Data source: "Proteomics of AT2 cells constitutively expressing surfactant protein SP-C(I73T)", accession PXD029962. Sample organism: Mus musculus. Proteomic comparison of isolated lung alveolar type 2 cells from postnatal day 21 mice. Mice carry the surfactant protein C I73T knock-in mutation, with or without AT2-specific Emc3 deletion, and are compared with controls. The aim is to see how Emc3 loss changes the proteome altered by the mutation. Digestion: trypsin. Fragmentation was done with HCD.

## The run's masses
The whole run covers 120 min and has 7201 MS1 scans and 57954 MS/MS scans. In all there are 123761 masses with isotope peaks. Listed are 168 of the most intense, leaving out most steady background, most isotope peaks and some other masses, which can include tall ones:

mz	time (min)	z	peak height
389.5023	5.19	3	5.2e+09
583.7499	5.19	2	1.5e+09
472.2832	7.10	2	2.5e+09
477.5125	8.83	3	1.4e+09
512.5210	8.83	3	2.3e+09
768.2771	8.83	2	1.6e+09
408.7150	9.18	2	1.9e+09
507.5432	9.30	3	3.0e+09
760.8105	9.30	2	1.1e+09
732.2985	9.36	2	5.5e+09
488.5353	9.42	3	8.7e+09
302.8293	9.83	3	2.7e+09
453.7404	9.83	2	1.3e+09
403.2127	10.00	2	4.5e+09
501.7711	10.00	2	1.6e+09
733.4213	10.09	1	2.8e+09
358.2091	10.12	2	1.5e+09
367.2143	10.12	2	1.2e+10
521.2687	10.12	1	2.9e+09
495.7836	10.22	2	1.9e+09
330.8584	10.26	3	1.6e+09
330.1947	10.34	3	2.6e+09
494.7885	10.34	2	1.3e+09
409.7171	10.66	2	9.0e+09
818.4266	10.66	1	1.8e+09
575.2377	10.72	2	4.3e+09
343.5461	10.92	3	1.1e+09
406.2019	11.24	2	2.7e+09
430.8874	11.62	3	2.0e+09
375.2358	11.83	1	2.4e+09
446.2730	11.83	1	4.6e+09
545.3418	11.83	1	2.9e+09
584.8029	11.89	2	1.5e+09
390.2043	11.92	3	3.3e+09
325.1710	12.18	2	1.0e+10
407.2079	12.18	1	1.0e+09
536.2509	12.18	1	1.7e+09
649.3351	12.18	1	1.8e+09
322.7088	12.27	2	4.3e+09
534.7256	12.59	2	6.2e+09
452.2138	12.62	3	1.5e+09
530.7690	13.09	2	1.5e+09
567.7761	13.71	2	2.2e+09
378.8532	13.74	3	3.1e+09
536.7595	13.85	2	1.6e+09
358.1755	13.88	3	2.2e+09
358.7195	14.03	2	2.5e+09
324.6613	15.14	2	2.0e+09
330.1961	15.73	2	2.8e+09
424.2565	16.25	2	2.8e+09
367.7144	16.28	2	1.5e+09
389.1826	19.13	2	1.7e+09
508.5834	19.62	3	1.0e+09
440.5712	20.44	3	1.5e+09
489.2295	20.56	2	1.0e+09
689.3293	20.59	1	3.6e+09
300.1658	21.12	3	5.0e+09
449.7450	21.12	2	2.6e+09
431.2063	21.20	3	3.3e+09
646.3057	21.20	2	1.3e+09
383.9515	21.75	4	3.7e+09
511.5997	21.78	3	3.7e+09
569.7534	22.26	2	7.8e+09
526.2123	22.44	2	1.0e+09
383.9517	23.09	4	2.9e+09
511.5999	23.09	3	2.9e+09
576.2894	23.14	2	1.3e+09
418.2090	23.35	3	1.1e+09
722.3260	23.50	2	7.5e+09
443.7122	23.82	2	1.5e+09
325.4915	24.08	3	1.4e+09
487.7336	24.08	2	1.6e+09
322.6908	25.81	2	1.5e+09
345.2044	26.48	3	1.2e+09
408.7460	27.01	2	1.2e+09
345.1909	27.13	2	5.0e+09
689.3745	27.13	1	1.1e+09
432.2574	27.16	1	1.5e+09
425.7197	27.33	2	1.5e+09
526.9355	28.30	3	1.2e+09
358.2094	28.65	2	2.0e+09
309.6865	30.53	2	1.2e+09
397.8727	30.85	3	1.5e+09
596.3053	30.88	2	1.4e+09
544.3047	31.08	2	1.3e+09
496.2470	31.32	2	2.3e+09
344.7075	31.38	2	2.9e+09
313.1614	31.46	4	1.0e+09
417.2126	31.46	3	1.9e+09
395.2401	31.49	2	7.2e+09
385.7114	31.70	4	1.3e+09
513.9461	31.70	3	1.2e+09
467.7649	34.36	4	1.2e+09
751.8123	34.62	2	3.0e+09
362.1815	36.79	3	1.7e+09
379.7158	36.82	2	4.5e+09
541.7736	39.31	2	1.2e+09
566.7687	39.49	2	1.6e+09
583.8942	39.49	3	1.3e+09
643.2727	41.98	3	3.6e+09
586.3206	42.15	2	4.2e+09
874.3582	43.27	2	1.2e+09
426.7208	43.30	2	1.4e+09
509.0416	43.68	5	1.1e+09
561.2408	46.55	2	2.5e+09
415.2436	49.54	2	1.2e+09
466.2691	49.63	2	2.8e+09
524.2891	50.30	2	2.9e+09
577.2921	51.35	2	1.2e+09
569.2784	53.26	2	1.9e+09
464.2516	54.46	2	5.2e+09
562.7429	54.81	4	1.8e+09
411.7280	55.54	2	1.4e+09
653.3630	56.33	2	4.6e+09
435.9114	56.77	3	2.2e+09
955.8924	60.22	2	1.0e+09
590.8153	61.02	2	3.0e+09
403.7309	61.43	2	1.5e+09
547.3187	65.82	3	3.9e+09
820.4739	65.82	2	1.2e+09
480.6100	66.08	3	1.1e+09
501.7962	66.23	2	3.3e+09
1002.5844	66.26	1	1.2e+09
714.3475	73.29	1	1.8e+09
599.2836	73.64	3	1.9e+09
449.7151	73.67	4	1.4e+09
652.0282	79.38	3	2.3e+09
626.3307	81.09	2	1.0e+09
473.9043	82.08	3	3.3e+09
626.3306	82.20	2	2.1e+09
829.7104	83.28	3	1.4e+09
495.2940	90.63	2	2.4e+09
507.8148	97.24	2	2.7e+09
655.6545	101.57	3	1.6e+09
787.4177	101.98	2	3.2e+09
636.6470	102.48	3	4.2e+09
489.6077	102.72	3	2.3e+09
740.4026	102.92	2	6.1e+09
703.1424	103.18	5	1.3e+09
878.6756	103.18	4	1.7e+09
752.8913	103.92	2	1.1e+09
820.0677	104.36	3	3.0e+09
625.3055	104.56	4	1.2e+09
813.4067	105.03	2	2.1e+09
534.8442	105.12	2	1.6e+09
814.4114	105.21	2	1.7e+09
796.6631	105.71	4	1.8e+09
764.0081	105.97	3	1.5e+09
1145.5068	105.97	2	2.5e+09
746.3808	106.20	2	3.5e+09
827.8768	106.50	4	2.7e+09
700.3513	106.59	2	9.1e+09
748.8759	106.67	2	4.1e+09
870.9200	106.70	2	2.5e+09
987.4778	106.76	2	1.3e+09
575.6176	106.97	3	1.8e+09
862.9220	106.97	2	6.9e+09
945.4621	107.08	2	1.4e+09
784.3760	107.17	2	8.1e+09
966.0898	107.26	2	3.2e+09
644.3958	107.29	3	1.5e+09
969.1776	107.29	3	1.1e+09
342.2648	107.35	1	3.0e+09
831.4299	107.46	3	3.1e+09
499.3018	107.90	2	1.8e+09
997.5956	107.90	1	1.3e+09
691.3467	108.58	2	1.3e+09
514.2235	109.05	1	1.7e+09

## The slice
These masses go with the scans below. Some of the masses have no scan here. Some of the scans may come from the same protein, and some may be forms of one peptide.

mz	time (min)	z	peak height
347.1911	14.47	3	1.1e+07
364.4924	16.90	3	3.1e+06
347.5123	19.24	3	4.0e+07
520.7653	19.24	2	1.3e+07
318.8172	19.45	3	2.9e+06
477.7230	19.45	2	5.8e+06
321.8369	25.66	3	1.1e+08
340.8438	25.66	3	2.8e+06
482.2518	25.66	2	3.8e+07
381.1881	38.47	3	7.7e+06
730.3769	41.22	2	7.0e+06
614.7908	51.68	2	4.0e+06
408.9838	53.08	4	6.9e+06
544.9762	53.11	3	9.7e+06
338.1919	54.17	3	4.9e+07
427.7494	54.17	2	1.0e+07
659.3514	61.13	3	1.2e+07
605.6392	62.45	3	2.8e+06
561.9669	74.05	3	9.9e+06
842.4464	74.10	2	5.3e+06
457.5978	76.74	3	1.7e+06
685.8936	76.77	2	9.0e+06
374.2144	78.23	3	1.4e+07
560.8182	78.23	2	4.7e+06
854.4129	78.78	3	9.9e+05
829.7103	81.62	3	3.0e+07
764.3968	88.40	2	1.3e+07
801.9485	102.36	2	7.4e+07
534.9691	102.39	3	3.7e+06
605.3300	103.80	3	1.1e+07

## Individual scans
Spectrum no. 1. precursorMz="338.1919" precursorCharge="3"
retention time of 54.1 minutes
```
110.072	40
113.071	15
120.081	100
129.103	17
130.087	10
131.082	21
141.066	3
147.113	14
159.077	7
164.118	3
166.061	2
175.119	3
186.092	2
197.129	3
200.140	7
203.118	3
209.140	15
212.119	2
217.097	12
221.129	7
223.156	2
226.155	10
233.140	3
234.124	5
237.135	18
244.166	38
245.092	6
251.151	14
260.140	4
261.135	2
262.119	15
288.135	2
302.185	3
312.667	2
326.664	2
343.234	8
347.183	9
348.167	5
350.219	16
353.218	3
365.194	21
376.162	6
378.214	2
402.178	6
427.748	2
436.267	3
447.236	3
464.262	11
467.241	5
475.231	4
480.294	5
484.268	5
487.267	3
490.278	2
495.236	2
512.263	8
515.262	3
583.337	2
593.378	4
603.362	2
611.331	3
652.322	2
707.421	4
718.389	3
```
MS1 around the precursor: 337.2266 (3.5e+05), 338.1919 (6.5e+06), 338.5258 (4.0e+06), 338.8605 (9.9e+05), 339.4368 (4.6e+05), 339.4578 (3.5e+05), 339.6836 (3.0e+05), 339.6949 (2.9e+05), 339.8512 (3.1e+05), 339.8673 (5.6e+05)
Proposed sequence: GTFNIHVPK
Probability: 0.99
Alternative assignments: none in contention
Protein: Embigin (Emb, P21995)
Matched peaks:
120.08 → immonium F
110.07 → immonium H
244.17 → y2
131.08 → a2
365.19 → internal NIH
237.14 → internal HV
129.10 → y1-H2O
350.22 → internal IHV
262.12 → internal FN
209.14 → internal HV-CO
251.15 → internal IH
147.11 → y1
464.26 → internal NIHV
226.16 → y2-H2O
130.09 → y1-NH3
343.23 → y3
512.26 → internal FNIH
159.08 → b2
402.18 → b4-H2O
234.12 → internal FN-CO
480.29 → y4
707.42 → y6
593.38 → y5
515.26 → b5-H2O
197.13 → internal VP
141.07 → b2-H2O
326.66 → b6-H2O²⁺
427.75 → y7²⁺
652.32 → b6-H2O
288.14 → b3-H2O
223.16 → internal IH-CO

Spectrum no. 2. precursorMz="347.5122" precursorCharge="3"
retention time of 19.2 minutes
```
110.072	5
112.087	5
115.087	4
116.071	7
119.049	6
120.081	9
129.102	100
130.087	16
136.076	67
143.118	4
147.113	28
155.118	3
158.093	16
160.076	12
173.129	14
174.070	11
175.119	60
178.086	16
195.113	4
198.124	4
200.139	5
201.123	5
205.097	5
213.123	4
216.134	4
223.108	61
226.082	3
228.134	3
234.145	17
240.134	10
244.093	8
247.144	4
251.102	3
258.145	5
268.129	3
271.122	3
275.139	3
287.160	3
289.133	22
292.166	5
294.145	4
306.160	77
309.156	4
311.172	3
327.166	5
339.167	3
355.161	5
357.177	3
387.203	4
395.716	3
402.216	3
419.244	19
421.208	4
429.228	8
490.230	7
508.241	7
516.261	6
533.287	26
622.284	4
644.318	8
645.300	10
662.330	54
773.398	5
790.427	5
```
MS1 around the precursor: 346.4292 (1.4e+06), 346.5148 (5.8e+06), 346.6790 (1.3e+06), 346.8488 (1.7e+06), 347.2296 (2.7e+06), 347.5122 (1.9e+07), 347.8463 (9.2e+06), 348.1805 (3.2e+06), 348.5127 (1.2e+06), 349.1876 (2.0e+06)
Proposed sequence: SYKENIMR
Probability: 0.99
Alternative assignments: none in contention
Protein: UDP-glucuronosyltransferase 1A6 (Ugt1a6, Q64435) (or a close relative)
Matched peaks:
306.16 → y2
136.08 → immonium Y
223.11 → a2
175.12 → y1
662.33 → y5
533.29 → y4
289.13 → y2-NH3
419.24 → y3
158.09 → y1-NH3
645.30 → y5-NH3
240.13 → internal KE-H2O
644.32 → y5-H2O
244.09 → internal EN
490.23 → b4-H2O
508.24 → b4
516.26 → y4-NH3
790.43 → y6
200.14 → internal NI-CO
112.09 → immonium R-NH3
773.40 → y6-NH3
292.17 → internal YK
258.15 → internal KE
622.28 → b5
387.20 → y6-NH3²⁺
421.21 → internal YKE
226.08 → internal EN-H2O
228.13 → internal NI
395.72 → y6²⁺
251.10 → b2
357.18 → internal ENI
339.17 → internal ENI-H2O
402.22 → y3-NH3

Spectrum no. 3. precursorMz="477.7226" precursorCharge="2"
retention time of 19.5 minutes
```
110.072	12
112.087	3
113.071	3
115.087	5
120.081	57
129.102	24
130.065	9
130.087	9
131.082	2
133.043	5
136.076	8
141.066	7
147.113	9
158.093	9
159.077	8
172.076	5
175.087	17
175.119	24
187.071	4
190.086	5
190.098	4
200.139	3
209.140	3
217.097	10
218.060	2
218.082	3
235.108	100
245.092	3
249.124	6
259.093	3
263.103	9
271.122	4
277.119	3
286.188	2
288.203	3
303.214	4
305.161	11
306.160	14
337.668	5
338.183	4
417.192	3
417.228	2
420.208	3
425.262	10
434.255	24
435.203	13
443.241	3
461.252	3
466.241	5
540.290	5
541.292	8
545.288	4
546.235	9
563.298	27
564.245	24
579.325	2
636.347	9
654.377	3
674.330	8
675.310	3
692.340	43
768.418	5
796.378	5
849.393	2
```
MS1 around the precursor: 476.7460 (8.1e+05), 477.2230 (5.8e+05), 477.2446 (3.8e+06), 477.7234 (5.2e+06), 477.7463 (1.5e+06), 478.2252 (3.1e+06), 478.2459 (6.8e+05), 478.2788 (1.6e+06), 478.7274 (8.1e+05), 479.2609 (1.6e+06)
Proposed sequence: DFEEMRK
Probability: 0.95
Alternative assignments: none in contention
Protein: Cytochrome c oxidase subunit 6C (Cox6c, Q9CPQ1)
Matched peaks:
235.11 → a2
120.08 → immonium F
692.34 → y5
563.30 → y4
129.10 → y1-H2O
434.26 → y3
546.24 → internal EEMR
263.10 → b2
130.09 → y1-NH3
147.11 → y1
674.33 → y5-H2O
249.12 → internal FE-CO
337.67 → y5-H2O²⁺
303.21 → y2
545.29 → y4-H2O
112.09 → immonium R-NH3
245.09 → b2-H2O
259.09 → internal EE
675.31 → y5-NH3
417.19 → internal EMR
277.12 → internal FE
420.21 → y6²⁺
286.19 → y2-NH3
417.23 → y3-NH3

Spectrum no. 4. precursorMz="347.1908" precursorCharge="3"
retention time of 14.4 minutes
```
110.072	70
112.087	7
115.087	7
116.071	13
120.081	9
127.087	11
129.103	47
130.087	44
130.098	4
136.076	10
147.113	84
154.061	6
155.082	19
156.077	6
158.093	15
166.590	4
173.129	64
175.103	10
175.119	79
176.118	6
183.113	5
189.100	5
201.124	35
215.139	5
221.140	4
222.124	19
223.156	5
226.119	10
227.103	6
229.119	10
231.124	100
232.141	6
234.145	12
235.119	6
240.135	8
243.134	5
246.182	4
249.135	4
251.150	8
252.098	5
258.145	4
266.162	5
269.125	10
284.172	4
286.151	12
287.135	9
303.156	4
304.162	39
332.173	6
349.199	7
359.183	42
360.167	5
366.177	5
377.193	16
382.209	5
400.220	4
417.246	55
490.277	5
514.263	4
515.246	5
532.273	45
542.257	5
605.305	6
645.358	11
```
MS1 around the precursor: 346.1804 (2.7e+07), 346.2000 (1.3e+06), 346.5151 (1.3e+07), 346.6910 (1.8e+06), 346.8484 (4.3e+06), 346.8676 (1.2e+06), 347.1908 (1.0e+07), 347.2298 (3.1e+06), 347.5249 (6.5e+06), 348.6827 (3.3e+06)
Proposed sequence: EKHLDLER
Probability: 0.99
Alternative assignments: none in contention
Protein: Adenosine kinase (Adk, P55264)
Matched peaks:
175.12 → y1
110.07 → immonium H
417.25 → y3
532.27 → y4
304.16 → y2
377.19 → b3-H2O
158.09 → y1-NH3
286.15 → y2-H2O
645.36 → y5
287.14 → y2-NH3
240.14 → b2-H2O
112.09 → immonium R-NH3
605.31 → b5-H2O
366.18 → internal HLD
189.10 → b3-H2O²⁺
515.25 → y4-NH3
490.28 → b4-H2O
303.16 → b5-H2O²⁺
258.15 → b2
514.26 → y4-H2O
400.22 → y3-NH3

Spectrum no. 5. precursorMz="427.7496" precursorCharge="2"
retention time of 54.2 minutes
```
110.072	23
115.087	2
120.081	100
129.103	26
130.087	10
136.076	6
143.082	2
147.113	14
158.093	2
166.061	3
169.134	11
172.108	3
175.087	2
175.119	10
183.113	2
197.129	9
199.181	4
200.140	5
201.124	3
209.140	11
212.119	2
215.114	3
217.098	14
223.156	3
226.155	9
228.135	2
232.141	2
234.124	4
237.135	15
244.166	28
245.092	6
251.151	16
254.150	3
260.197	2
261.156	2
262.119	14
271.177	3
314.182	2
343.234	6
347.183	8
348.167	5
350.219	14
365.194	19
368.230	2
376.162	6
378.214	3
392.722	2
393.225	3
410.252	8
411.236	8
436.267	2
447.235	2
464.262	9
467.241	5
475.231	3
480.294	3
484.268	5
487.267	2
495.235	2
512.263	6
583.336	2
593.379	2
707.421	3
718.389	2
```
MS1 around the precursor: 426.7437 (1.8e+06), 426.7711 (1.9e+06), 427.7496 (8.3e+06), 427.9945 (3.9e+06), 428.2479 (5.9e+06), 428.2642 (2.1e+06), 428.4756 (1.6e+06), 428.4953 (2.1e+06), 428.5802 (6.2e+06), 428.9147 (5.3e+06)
Against scan 1, the neutral mass is about 158.07 Da lighter. The two peak together, so the shorter may have broken off the longer in the ion source. The peaks in common include that scan's y1, y2, y3, y4, y5 and y6.
Proposed sequence: FNIHVPK
Probability: 0.99
Alternative assignments: none in contention
Protein: Embigin (Emb, P21995)
Matched peaks:
120.08 → immonium F
244.17 → y2
129.10 → y1-H2O
110.07 → immonium H
365.19 → internal NIH
251.15 → internal IH
237.14 → internal HV
350.22 → internal IHV
147.11 → y1
262.12 → b2
209.14 → internal HV-CO
169.13 → internal VP-CO
130.09 → y1-NH3
226.16 → y2-H2O
464.26 → internal NIHV
197.13 → internal VP
512.26 → b4
343.23 → y3
245.09 → b2-NH3
484.27 → a4
200.14 → internal NI-CO
234.12 → a2
480.29 → y4
223.16 → internal IH-CO
707.42 → y6
593.38 → y5
495.24 → b4-NH3
228.14 → internal NI

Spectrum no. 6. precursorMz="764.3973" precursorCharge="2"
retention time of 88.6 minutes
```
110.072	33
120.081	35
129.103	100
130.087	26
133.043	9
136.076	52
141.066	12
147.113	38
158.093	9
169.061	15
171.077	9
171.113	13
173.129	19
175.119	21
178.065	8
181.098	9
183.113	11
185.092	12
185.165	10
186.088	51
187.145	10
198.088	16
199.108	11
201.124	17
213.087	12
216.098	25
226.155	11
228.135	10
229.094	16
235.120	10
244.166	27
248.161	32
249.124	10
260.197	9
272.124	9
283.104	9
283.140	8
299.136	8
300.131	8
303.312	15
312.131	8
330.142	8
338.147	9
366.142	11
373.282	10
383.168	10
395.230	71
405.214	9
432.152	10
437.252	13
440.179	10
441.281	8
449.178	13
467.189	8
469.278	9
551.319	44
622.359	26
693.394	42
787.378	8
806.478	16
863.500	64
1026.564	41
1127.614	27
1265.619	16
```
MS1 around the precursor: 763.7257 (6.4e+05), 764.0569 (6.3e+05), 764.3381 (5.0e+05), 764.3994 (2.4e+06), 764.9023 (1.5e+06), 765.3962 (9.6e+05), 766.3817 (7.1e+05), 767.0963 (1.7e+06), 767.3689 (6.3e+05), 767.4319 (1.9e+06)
Proposed sequence: ANNTTYGLAAGVFTK
Probability: 0.99
Alternative assignments: none in contention
Protein: Aldehyde dehydrogenase, cytosolic 1 (Aldh1a7, O35945)
Matched peaks:
129.10 → y1-H2O
395.23 → y3
863.50 → y9
136.08 → immonium Y
186.09 → b2
551.32 → y5
693.39 → y7
1026.56 → y10
147.11 → y1
120.08 → immonium F
248.16 → y2
1127.61 → y11
622.36 → y6
130.09 → y1-NH3
216.10 → internal NT
198.09 → internal NT-H2O
229.09 → internal NN
806.48 → y8
169.06 → b2-NH3
171.11 → internal GL
383.17 → b4-H2O
228.14 → internal AGV
249.12 → internal FT
283.10 → b3-NH3
158.09 → a2
405.21 → internal YGLA
300.13 → b3
312.13 → internal NNT-H2O
330.14 → internal NNT

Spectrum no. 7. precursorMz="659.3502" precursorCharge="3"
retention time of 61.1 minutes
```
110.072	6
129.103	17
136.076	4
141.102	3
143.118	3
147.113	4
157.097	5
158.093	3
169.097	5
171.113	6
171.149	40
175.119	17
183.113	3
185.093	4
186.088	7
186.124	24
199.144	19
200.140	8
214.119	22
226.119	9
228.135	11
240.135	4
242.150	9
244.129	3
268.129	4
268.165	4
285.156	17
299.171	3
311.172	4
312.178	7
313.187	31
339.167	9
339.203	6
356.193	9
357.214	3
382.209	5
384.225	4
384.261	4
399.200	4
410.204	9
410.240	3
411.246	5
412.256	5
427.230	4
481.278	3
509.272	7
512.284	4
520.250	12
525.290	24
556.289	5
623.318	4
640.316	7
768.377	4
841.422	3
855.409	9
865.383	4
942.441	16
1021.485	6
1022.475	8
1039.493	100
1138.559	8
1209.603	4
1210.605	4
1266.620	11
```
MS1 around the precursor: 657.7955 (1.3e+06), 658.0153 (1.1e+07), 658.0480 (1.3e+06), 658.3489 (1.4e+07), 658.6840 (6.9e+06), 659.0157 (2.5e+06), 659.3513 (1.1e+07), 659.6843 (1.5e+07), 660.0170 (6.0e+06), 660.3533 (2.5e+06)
Proposed sequence: VVNVANLGAVPSSQDNVHR
Probability: 0.99
Alternative assignments: none in contention
Protein: AP-3 complex subunit beta-1 (Ap3b1, Q9Z1T1)
Matched peaks:
1039.49 → y9
171.15 → a2
313.19 → b3
525.29 → y4
186.12 → internal VN-CO
214.12 → internal VN
199.14 → b2
285.16 → internal NVA
175.12 → y1
942.44 → y8
520.25 → y9²⁺
1266.62 → y12
228.14 → internal NL
855.41 → y7
242.15 → internal LGA
356.19 → internal ANLG
1138.56 → y10
1022.48 → y9-NH3
200.14 → internal NL-CO
186.09 → internal AN
312.18 → y2
640.32 → y5
1021.49 → y9-H2O
110.07 → immonium H
171.11 → internal VA
157.10 → internal PS-CO
412.26 → b4
411.25 → y3
384.26 → a4
384.23 → internal VNVA
185.09 → internal PS
768.38 → y6
399.20 → internal NVAN
1210.61 → y11 M+1
1209.60 → y11
268.17 → internal AVP
299.17 → internal ANL
143.12 → internal VA-CO
158.09 → y1-NH3

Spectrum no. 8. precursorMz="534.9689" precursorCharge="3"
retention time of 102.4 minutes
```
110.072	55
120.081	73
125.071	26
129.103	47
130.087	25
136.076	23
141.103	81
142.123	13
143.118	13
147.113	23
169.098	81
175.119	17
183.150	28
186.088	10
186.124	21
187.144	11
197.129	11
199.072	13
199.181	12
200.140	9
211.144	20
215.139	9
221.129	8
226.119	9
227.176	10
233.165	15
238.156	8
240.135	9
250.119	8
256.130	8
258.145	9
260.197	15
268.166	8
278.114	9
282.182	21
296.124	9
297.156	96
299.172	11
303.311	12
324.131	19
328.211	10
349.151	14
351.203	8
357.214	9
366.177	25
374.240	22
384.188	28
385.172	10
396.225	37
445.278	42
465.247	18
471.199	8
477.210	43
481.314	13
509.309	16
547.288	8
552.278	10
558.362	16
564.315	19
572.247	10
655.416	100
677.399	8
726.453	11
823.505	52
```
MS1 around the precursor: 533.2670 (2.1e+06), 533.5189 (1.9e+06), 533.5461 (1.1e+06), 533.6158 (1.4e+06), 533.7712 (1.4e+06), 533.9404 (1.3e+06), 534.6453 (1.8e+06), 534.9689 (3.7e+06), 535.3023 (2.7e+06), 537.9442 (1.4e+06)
Proposed sequence: [Acetyl]-SSPAQPAVPAPLANLK
Probability: 0.99
Alternative assignments: none in contention
Protein: Aldehyde dehydrogenase, cytosolic 1 (Aldh1a7, O35945)
Matched peaks:
655.42 → y6
297.16 → internal PAQ
823.51 → y8
129.10 → y1-H2O
445.28 → y4
396.23 → internal QPAV
384.19 → internal SPAQ
130.09 → y1-NH3
147.11 → y1
374.24 → y3
282.18 → internal APL
564.32 → internal PAQPAV
465.25 → internal PAQPA
509.31 → internal PLANL
558.36 → y5
260.20 → y2
199.07 → b2-H2O
299.17 → internal LAN
726.45 → y7
385.17 → b4
328.21 → y6²⁺
357.21 → y3-NH3
296.12 → b3-H2O
268.17 → internal PAV
256.13 → internal SPA

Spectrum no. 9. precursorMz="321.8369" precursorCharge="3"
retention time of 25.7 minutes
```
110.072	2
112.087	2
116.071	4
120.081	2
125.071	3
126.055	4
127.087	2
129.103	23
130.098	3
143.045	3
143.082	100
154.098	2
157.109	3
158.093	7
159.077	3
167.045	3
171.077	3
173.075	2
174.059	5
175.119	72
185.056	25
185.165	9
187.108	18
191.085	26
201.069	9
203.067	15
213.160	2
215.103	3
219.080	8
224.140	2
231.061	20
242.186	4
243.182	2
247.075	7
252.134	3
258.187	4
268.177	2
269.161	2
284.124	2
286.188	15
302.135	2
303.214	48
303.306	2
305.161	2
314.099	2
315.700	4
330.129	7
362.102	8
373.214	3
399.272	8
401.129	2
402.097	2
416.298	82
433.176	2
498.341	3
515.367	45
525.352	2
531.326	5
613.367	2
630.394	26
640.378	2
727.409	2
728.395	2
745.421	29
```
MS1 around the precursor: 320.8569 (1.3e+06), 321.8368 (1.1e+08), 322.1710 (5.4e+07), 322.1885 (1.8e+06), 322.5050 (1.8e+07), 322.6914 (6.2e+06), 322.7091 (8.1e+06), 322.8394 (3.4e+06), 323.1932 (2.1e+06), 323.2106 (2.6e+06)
Proposed sequence: SMDDVIKR
Probability: 0.99
Alternative assignments: none in contention
Protein: Aldehyde dehydrogenase, cytosolic 1 (Aldh1a7, O35945)
Matched peaks:
416.30 → y3
175.12 → y1
303.21 → y2
515.37 → y4
745.42 → y6
630.39 → y5
191.09 → a2
231.06 → internal DD
187.11 → internal DV-CO
286.19 → y2-NH3
203.07 → internal DD-CO
201.07 → b2-H2O
185.17 → internal VI-CO
399.27 → y3-NH3
219.08 → b2
362.10 → internal MDD
158.09 → y1-NH3
330.13 → internal DDV
247.08 → internal MD
242.19 → internal IK
315.70 → y5²⁺
258.19 → y4²⁺
498.34 → y4-NH3
215.10 → internal DV
373.21 → y6²⁺
157.11 → y1-H2O
112.09 → immonium R-NH3
727.41 → y6-H2O
728.40 → y6-NH3
213.16 → internal VI
613.37 → y5-NH3

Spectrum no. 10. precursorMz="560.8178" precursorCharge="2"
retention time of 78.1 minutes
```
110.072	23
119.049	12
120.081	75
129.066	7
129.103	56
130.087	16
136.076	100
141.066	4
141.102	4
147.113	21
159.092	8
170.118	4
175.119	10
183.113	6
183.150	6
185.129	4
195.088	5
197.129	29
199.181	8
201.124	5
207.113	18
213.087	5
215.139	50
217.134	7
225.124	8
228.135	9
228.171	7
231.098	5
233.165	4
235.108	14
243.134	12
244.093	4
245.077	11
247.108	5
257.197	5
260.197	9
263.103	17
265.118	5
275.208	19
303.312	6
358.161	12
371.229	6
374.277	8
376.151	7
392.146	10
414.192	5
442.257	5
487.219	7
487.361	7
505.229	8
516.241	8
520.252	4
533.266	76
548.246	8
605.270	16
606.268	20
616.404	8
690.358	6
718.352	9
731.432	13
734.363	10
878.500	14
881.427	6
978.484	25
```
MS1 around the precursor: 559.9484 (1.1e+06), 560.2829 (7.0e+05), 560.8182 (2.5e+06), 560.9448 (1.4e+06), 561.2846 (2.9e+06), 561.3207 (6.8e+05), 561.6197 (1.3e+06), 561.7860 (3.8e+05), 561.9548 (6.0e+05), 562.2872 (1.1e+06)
Proposed sequence: ELFDELVKK
Probability: 0.99
Alternative assignments: none in contention
Protein: Adenosine kinase (Adk, P55264)
Matched peaks:
120.08 → immonium F
129.10 → y1-H2O
215.14 → a2
147.11 → y1
275.21 → y2
130.09 → y1-NH3
878.50 → y7
731.43 → y6
358.16 → internal DEL
243.13 → b2
392.15 → internal FDE
616.40 → y5
374.28 → y3
505.23 → b4
225.12 → b2-H2O
487.36 → y4
487.22 → b4-H2O
257.20 → y2-H2O

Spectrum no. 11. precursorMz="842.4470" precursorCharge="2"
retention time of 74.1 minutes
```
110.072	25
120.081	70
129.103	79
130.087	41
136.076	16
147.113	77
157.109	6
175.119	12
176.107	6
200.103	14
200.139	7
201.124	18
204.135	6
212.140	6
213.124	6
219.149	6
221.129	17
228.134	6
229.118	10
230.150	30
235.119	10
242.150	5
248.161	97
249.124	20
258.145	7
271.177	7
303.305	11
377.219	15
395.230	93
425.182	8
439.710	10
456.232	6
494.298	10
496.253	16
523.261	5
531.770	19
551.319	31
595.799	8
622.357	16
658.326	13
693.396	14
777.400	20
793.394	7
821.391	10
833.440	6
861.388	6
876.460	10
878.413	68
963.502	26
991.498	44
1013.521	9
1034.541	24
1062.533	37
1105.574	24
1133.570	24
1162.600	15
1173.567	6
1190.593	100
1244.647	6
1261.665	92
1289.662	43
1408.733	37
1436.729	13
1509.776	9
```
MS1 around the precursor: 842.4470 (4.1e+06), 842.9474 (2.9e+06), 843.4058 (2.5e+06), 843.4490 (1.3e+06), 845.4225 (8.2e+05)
Compared with scan 6, this peptide measures about 156.10 Da heavier. Shared peaks include that scan's y1, y2, y3, y5, y6 and y7. Moved by the same mass: that scan's b3 to 456.23 (b4 here).
Proposed sequence: RANNTTYGLAAGVFTK
Probability: 0.99
Alternative assignments: none in contention
Protein: Aldehyde dehydrogenase, cytosolic 1 (Aldh1a7, O35945)
Matched peaks:
1190.59 → b12
248.16 → y2
395.23 → y3
1261.67 → a13
129.10 → y1-H2O
147.11 → y1
120.08 → immonium F
878.41 → b8
991.50 → b9
1289.66 → b13
130.09 → y1-NH3
1062.53 → b10
1408.73 → a14
551.32 → y5
230.15 → y2-H2O
963.50 → a9
1105.57 → a11
1133.57 → b11
1034.54 → a10
249.12 → internal FT
531.77 → b10²⁺
221.13 → internal FT-CO
496.25 → b9²⁺
136.08 → immonium Y
622.36 → y6
377.22 → y3-H2O
1162.60 → a12
693.40 → y7
200.10 → internal AAG
1436.73 → b14
658.33 → b6
494.30 → y4
821.39 → b7
439.71 → b8²⁺
1509.78 → y15-H2O
595.80 → b12²⁺
793.39 → a7
228.13 → internal AGV
1173.57 → b12-NH3
456.23 → b4
861.39 → b8-NH3
833.44 → prec-H2O²⁺
523.26 → b10-NH3²⁺
242.15 → internal GLA

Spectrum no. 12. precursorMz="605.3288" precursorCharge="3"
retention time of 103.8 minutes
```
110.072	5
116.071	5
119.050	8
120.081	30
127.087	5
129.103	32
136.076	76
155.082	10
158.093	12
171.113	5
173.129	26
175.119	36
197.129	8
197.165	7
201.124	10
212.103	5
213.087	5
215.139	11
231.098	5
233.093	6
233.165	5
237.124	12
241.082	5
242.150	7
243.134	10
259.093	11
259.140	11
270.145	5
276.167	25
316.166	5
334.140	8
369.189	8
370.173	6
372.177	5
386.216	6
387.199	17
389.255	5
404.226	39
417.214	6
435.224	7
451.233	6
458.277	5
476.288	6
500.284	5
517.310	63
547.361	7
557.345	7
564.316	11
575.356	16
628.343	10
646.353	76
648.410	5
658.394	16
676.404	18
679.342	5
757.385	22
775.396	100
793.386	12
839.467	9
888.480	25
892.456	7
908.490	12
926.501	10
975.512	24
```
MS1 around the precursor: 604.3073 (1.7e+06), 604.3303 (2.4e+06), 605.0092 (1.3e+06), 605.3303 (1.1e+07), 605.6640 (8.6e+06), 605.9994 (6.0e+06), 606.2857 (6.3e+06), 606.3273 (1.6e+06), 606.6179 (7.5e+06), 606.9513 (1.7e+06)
Proposed sequence: KIFSVTYSLEELQTR
Probability: 0.99
Alternative assignments: none in contention
Protein: UDP-glucuronosyltransferase 1A6 (Ugt1a6, Q64435)
Matched peaks:
775.40 → y6
646.35 → y5
136.08 → immonium Y
517.31 → y4
404.23 → y3
175.12 → y1
120.08 → immonium F
173.13 → internal VT-CO
276.17 → y2
888.48 → y7
975.51 → y8
757.39 → y6-H2O
676.40 → b6
387.20 → y3-NH3
658.39 → b6-H2O
575.36 → b5
908.49 → b8-H2O
158.09 → y1-NH3
215.14 → internal LE-CO
259.09 → internal EE
259.14 → y2-NH3
243.13 → internal LE
201.12 → internal VT
926.50 → b8
628.34 → y5-H2O
839.47 → b7
547.36 → a5
242.15 → internal LQ
557.35 → b5-H2O
435.22 → internal FSVT
386.22 → y3-H2O
476.29 → b4
241.08 → internal EE-H2O
372.18 → internal LEE
458.28 → b4-H2O
389.26 → b3
500.28 → y4-NH3
648.41 → a6
231.10 → internal EE-CO

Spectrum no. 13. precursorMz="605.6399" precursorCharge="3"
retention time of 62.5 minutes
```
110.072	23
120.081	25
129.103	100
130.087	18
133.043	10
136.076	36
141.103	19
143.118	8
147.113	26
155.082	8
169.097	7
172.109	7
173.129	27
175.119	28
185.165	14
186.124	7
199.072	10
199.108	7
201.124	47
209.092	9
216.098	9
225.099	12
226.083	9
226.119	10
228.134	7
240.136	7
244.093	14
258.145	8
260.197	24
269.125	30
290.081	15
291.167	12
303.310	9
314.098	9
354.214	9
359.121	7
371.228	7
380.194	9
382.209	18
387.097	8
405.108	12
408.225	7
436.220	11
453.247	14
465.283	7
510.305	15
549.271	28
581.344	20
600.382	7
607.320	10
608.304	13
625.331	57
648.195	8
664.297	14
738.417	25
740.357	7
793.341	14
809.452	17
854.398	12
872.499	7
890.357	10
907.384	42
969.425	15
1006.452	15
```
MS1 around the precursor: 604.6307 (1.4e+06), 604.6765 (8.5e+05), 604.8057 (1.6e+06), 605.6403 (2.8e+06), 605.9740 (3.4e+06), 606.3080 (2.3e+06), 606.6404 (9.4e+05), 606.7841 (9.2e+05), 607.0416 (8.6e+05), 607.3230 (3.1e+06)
Proposed sequence: DLKPGNLAVNEDC[Carbamidomethyl]ELK
Probability: 0.99
Alternative assignments: none in contention
Protein: Mitogen-activated protein kinase 12 (Mapk12, O08911) (or a close relative)
Matched peaks:
129.10 → y1-H2O
625.33 → b6
201.12 → a2
907.38 → y7
269.13 → internal PGN
549.27 → y4
147.11 → y1
738.42 → b7
260.20 → y2
382.21 → internal PGNL
130.09 → y1-NH3
809.45 → b8
1006.45 → y8
453.25 → internal PGNLA
793.34 → y6
664.30 → y5
608.30 → b6-NH3
405.11 → internal EDC[Carbamidomethyl]
133.04 → immonium C(cam)
890.36 → y7-NH3
607.32 → b6-H2O
387.10 → internal EDC[Carbamidomethyl]-H2O
359.12 → internal NED
371.23 → y3-H2O

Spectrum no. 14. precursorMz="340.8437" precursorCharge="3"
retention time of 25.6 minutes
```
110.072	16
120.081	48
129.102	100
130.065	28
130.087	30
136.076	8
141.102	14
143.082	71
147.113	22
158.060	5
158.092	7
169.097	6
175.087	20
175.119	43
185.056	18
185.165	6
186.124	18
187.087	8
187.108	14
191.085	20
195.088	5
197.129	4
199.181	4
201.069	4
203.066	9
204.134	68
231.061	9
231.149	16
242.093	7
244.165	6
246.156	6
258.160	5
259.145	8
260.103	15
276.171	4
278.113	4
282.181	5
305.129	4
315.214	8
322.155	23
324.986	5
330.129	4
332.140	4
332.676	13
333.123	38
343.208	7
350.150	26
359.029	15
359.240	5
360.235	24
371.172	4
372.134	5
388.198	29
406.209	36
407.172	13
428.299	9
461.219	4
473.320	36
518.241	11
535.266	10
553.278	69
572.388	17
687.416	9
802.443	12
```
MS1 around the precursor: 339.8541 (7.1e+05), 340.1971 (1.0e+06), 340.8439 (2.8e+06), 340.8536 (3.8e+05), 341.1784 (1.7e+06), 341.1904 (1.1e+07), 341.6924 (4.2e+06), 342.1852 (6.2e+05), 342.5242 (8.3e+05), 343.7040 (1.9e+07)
Against scan 9, the neutral mass is about 57.02 Da heavier. The peaks in common include that scan's y1. Shifted by that mass: scan 9's y2 to 360.24, y3 to 473.32, y4 to 572.39, y5 to 687.42, y6 to 802.44.
Proposed sequence: SMDDVIK[Carbamidomethyl]R
Probability: 0.90
Alternative assignments: none in contention
Protein: Aldehyde dehydrogenase, cytosolic 1 (Aldh1a7, O35945)
Matched peaks:
175.12 → y1
473.32 → y3
360.24 → y2
191.09 → a2
572.39 → y4
802.44 → y6
687.42 → y5
343.21 → y2-NH3
158.09 → y1-NH3
201.07 → b2-H2O

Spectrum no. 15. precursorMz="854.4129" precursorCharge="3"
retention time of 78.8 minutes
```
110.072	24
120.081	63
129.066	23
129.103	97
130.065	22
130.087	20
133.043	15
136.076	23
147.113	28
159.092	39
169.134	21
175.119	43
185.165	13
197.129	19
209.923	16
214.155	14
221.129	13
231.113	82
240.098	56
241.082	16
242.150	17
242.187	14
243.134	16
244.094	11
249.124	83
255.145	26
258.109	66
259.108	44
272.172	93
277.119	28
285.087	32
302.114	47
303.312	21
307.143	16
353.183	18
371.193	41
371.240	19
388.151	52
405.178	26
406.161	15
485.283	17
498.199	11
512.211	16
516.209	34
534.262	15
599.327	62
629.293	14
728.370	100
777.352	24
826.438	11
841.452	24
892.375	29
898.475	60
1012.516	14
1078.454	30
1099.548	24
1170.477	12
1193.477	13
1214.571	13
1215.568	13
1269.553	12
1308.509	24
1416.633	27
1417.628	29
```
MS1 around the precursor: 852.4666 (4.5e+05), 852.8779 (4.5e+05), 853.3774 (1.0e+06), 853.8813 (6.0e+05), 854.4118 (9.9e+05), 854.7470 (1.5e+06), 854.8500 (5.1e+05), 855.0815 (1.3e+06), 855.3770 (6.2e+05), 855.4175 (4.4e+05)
Proposed sequence: EFEQIEQLKSDDSNGIENNVPR
Probability: 0.99
Alternative assignments: none in contention
Protein: Embigin (Emb, P21995)
Matched peaks:
728.37 → y6
272.17 → y2
249.12 → a2
258.11 → internal EQ
120.08 → immonium F
599.33 → y5
898.48 → y8
240.10 → internal EQ-H2O
388.15 → b3-H2O
259.11 → b2-H2O
175.12 → y1
371.19 → internal EQI
516.21 → b4-H2O
1417.63 → y13 M+1
277.12 → b2
1416.63 → y13
405.18 → internal FEQ
255.15 → y2-NH3
841.45 → y7
1099.55 → y10
169.13 → internal VP-CO
197.13 → internal VP
371.24 → y3
353.18 → internal EQI-H2O
242.15 → internal QI
485.28 → y4
243.13 → internal IE
406.16 → b3
214.16 → internal QI-CO
242.19 → internal LK
629.29 → b5-H2O
1012.52 → y9
1215.57 → y11 M+1
1214.57 → y11
244.09 → internal EN
Further peaks fit a co-eluting peptide: WDVDDWDNENSSAR (2+, m/z 854.85): b2 302.11, y5 534.26, y7 777.35, y8 892.38, y9 1078.45, y10 1193.48, y11 1308.51

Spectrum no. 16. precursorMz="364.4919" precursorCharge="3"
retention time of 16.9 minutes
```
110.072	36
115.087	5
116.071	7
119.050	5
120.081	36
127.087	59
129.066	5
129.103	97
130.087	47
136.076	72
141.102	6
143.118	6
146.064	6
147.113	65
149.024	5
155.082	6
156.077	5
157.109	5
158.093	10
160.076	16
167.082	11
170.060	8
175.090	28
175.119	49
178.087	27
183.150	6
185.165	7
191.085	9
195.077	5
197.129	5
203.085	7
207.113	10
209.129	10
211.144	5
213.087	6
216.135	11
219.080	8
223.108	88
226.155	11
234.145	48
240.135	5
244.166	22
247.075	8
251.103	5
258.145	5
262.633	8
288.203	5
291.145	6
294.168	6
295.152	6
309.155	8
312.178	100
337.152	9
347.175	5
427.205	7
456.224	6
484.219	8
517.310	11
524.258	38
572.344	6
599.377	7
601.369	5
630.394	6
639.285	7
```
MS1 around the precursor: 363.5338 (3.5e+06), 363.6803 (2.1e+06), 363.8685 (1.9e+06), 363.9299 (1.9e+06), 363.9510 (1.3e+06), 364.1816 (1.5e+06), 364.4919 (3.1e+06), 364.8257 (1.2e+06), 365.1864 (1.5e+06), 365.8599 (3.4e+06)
Proposed sequence: SYAMDPDHR
Probability: 0.99
Alternative assignments: none in contention
Protein: AP-3 complex subunit beta-1 (Ap3b1, Q9Z1T1)
Matched peaks:
312.18 → y2
223.11 → a2
136.08 → immonium Y
175.12 → y1
524.26 → y4
110.07 → immonium H
158.09 → y1-NH3
262.63 → y4²⁺
639.29 → y5
427.21 → y3
294.17 → y2-H2O
295.15 → y2-NH3
251.10 → b2
157.11 → y1-H2O

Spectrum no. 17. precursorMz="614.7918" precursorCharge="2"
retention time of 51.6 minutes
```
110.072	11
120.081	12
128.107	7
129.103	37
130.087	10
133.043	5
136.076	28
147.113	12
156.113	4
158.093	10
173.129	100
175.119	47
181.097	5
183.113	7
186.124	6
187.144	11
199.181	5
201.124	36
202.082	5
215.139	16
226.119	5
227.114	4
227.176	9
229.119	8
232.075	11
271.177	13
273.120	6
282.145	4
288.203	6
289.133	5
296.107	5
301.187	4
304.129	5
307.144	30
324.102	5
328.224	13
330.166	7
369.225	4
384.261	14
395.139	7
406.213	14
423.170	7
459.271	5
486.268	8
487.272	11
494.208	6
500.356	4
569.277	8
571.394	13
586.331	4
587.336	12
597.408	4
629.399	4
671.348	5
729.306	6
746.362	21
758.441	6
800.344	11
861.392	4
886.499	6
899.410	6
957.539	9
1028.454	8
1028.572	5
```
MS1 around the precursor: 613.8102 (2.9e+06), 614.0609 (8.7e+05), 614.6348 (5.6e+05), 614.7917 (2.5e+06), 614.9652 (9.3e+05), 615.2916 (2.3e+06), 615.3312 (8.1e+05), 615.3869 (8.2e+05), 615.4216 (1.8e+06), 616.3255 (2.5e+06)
Proposed sequence: TVEVAC[Carbamidomethyl]YVC[Carbamidomethyl]K
Probability: 0.99
Alternative assignments: none in contention
Protein: Dual specificity mitogen-activated protein kinase kinase 4 (Map2k4, P47809)
Matched peaks:
173.13 → a2
129.10 → y1-H2O
201.12 → b2
307.14 → y2
136.08 → immonium Y
406.21 → y3
147.11 → y1
800.34 → y6
130.09 → y1-NH3
569.28 → y4
1028.45 → y8
330.17 → b3
395.14 → internal AC[Carbamidomethyl]Y
183.11 → b2-H2O
423.17 → internal C[Carbamidomethyl]YV
494.21 → internal VAC[Carbamidomethyl]Y
729.31 → y5
899.41 → y7
133.04 → immonium C(cam)
289.13 → y2-H2O

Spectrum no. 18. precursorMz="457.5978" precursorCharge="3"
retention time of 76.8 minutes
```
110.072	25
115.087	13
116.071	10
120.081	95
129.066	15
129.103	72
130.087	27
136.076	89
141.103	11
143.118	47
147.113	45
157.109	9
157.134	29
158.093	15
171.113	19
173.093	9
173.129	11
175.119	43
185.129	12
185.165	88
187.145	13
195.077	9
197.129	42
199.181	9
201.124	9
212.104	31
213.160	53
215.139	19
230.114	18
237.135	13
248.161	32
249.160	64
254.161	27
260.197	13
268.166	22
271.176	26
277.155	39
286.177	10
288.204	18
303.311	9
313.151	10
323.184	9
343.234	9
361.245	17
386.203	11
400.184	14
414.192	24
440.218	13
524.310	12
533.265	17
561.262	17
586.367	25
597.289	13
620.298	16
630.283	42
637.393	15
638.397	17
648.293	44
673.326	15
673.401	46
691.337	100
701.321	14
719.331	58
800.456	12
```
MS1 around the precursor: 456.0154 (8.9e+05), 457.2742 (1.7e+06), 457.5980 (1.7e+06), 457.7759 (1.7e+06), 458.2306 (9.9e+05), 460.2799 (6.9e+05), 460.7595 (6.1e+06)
Proposed sequence: AVNTQALSGAGILR
Probability: 0.90
Alternative assignments: none in contention
Protein: Sorting nexin-2 (Snx2, Q9CWK8)
Matched peaks:
143.12 → a2
673.40 → y7
175.12 → y1
271.18 → y2-NH3
586.37 → y6
171.11 → b2
288.20 → y2
158.09 → y1-NH3
386.20 → b4
157.11 → y1-H2O

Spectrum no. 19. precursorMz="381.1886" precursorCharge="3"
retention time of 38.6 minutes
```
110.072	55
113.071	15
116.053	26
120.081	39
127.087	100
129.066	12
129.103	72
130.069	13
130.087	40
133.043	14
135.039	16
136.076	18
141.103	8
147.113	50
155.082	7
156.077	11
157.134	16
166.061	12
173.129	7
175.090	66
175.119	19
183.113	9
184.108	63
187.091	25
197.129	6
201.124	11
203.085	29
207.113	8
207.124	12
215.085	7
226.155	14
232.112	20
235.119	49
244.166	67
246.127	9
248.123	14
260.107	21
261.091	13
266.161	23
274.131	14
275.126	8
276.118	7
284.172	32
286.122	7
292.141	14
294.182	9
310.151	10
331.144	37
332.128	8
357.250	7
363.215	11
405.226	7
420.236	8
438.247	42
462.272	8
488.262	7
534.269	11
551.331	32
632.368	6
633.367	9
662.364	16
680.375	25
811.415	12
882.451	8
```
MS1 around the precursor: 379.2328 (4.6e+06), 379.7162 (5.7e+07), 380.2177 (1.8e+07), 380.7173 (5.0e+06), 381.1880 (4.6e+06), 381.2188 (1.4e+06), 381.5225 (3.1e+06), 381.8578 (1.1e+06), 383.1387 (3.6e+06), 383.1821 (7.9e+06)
Proposed sequence: unknown

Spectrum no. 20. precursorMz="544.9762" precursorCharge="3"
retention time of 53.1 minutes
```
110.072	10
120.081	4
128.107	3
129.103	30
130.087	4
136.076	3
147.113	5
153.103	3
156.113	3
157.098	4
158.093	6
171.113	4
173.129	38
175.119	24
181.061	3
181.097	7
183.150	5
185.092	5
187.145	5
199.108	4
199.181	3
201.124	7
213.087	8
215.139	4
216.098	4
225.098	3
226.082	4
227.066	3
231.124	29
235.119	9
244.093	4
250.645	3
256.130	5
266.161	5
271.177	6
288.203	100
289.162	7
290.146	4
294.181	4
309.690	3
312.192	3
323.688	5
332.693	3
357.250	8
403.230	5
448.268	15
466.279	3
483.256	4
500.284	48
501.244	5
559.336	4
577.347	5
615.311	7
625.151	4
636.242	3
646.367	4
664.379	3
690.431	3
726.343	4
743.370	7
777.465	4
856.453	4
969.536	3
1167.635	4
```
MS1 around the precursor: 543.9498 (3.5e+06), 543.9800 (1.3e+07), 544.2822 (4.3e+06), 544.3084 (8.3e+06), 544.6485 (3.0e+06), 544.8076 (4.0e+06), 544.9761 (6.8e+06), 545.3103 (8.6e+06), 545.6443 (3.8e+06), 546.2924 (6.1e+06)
Proposed sequence: TVKHPTLLQDPDLR
Probability: 0.99
Alternative assignments: none in contention
Protein: Sorting nexin-2 (Snx2, Q9CWK8)
Matched peaks:
288.20 → y2
500.28 → y4
173.13 → a2
175.12 → y1
448.27 → b4-H2O
110.07 → immonium H
235.12 → internal HP
213.09 → internal DP
201.12 → b2
615.31 → y5
743.37 → y6
181.10 → internal PT-H2O
271.18 → y2-NH3
158.09 → y1-NH3
185.09 → internal DP-CO
187.15 → internal TL-CO
403.23 → y3
323.69 → b6-H2O²⁺
266.16 → internal KH
171.11 → internal PT-CO
856.45 → y7
726.34 → y6-NH3
215.14 → internal TL
244.09 → internal QD
483.26 → y4-NH3
216.10 → internal QD-CO
646.37 → b6-H2O
777.47 → b7
1167.64 → y10
199.11 → internal PT
312.19 → b3-NH3
466.28 → b4
250.65 → y4²⁺
969.54 → y8
332.69 → b6²⁺
664.38 → b6

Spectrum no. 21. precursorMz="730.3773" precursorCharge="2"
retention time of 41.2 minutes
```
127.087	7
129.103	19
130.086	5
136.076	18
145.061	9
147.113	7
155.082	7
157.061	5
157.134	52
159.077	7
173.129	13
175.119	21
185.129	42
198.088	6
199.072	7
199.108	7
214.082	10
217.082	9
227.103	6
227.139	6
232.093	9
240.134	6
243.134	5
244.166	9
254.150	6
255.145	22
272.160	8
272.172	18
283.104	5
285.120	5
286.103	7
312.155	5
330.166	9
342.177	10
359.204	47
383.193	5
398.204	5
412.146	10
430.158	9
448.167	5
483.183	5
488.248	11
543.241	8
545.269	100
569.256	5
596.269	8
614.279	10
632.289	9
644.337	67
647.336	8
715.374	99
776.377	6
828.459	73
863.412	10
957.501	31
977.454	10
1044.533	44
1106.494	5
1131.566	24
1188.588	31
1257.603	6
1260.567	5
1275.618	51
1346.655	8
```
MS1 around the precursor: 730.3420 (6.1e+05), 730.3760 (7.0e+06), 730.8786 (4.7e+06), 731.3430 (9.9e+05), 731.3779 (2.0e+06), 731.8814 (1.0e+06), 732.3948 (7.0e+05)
Proposed sequence: LASGSSELAVGESPR
Probability: 0.99
Alternative assignments: none in contention
Protein: Sorting nexin 7 (Snx7, F8WI30)
Matched peaks:
545.27 → y5
715.37 → y7
828.46 → y8
644.34 → y6
157.13 → a2
1275.62 → y13
359.20 → y3
1044.53 → y10
185.13 → b2
957.50 → y9
1131.57 → y11
255.15 → y2-NH3
175.12 → y1
272.17 → y2
488.25 → y4
614.28 → b7-H2O
342.18 → y3-NH3
214.08 → internal SGS-H2O
244.17 → a3
232.09 → internal SGS
145.06 → internal SG
217.08 → internal SE
632.29 → b7
330.17 → internal SEL
272.16 → b3
1346.66 → y14
159.08 → internal AS
199.07 → internal SE-H2O
254.15 → b3-H2O
1257.60 → y13-H2O
398.20 → b5-H2O
312.16 → internal SEL-H2O
243.13 → internal EL

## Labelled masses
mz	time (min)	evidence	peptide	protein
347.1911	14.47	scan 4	EKHLDLER	Adk
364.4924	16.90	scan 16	SYAMDPDHR	Ap3b1
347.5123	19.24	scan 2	SYKENIMR	Ugt1a6 (or a close relative)
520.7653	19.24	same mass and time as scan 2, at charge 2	SYKENIMR	Ugt1a6 (or a close relative)
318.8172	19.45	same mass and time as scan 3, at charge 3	DFEEMRK	Cox6c
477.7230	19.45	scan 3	DFEEMRK	Cox6c
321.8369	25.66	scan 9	SMDDVIKR	Aldh1a7
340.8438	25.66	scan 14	SMDDVIK[Carbamidomethyl]R	Aldh1a7
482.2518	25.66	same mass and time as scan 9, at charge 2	SMDDVIKR	Aldh1a7
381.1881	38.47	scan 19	unknown	-
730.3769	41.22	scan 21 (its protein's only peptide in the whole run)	LASGSSELAVGESPR	Snx7 (rests on one peptide)
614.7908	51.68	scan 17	TVEVAC[Carbamidomethyl]YVC[Carbamidomethyl]K	Map2k4
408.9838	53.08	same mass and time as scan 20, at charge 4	TVKHPTLLQDPDLR	Snx2
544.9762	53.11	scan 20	TVKHPTLLQDPDLR	Snx2
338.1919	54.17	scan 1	GTFNIHVPK	Emb
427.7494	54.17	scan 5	FNIHVPK	Emb
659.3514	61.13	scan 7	VVNVANLGAVPSSQDNVHR	Ap3b1
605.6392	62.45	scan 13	DLKPGNLAVNEDC[Carbamidomethyl]ELK	Mapk12 (or a close relative)
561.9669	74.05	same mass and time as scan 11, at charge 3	RANNTTYGLAAGVFTK	Aldh1a7
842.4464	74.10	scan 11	RANNTTYGLAAGVFTK	Aldh1a7
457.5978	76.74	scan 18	AVNTQALSGAGILR	Snx2
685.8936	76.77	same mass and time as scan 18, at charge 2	AVNTQALSGAGILR	Snx2
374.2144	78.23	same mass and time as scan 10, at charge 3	ELFDELVKK	Adk
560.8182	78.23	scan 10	ELFDELVKK	Adk
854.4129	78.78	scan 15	EFEQIEQLKSDDSNGIENNVPR	Emb
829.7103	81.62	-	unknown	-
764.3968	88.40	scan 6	ANNTTYGLAAGVFTK	Aldh1a7
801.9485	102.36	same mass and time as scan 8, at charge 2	[Acetyl]-SSPAQPAVPAPLANLK	Aldh1a7
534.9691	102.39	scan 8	[Acetyl]-SSPAQPAVPAPLANLK	Aldh1a7
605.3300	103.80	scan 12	KIFSVTYSLEELQTR	Ugt1a6

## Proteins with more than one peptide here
- Scans 1, 5 and 15: 3 peptides of Embigin (Emb, P21995). These scans cover residues 154-162 and 300-321 of its 330 residues.
- Scans 2 and 12: 2 peptides of UDP-glucuronosyltransferase 1A6 (Ugt1a6, Q64435). These scans cover residues 76-90 and 433-440 of its 531 residues. 1 of the peptides could also come from a close relative.
- Scans 4 and 10: 2 peptides of Adenosine kinase (Adk, P55264). These scans cover residues 63-71 and 163-170 of its 361 residues.
- Scans 6, 8, 9, 11 and 14: 4 peptides of Aldehyde dehydrogenase, cytosolic 1 (Aldh1a7, O35945). These scans cover residues 2-17 and 413-435 of its 501 residues.
- Scans 7 and 16: 2 peptides of AP-3 complex subunit beta-1 (Ap3b1, Q9Z1T1). These scans cover residues 291-299 and 1037-1055 of its 1105 residues.
- Scans 18 and 20: 2 peptides of Sorting nexin-2 (Snx2, Q9CWK8). These scans cover residues 246-259 and 270-283 of its 519 residues.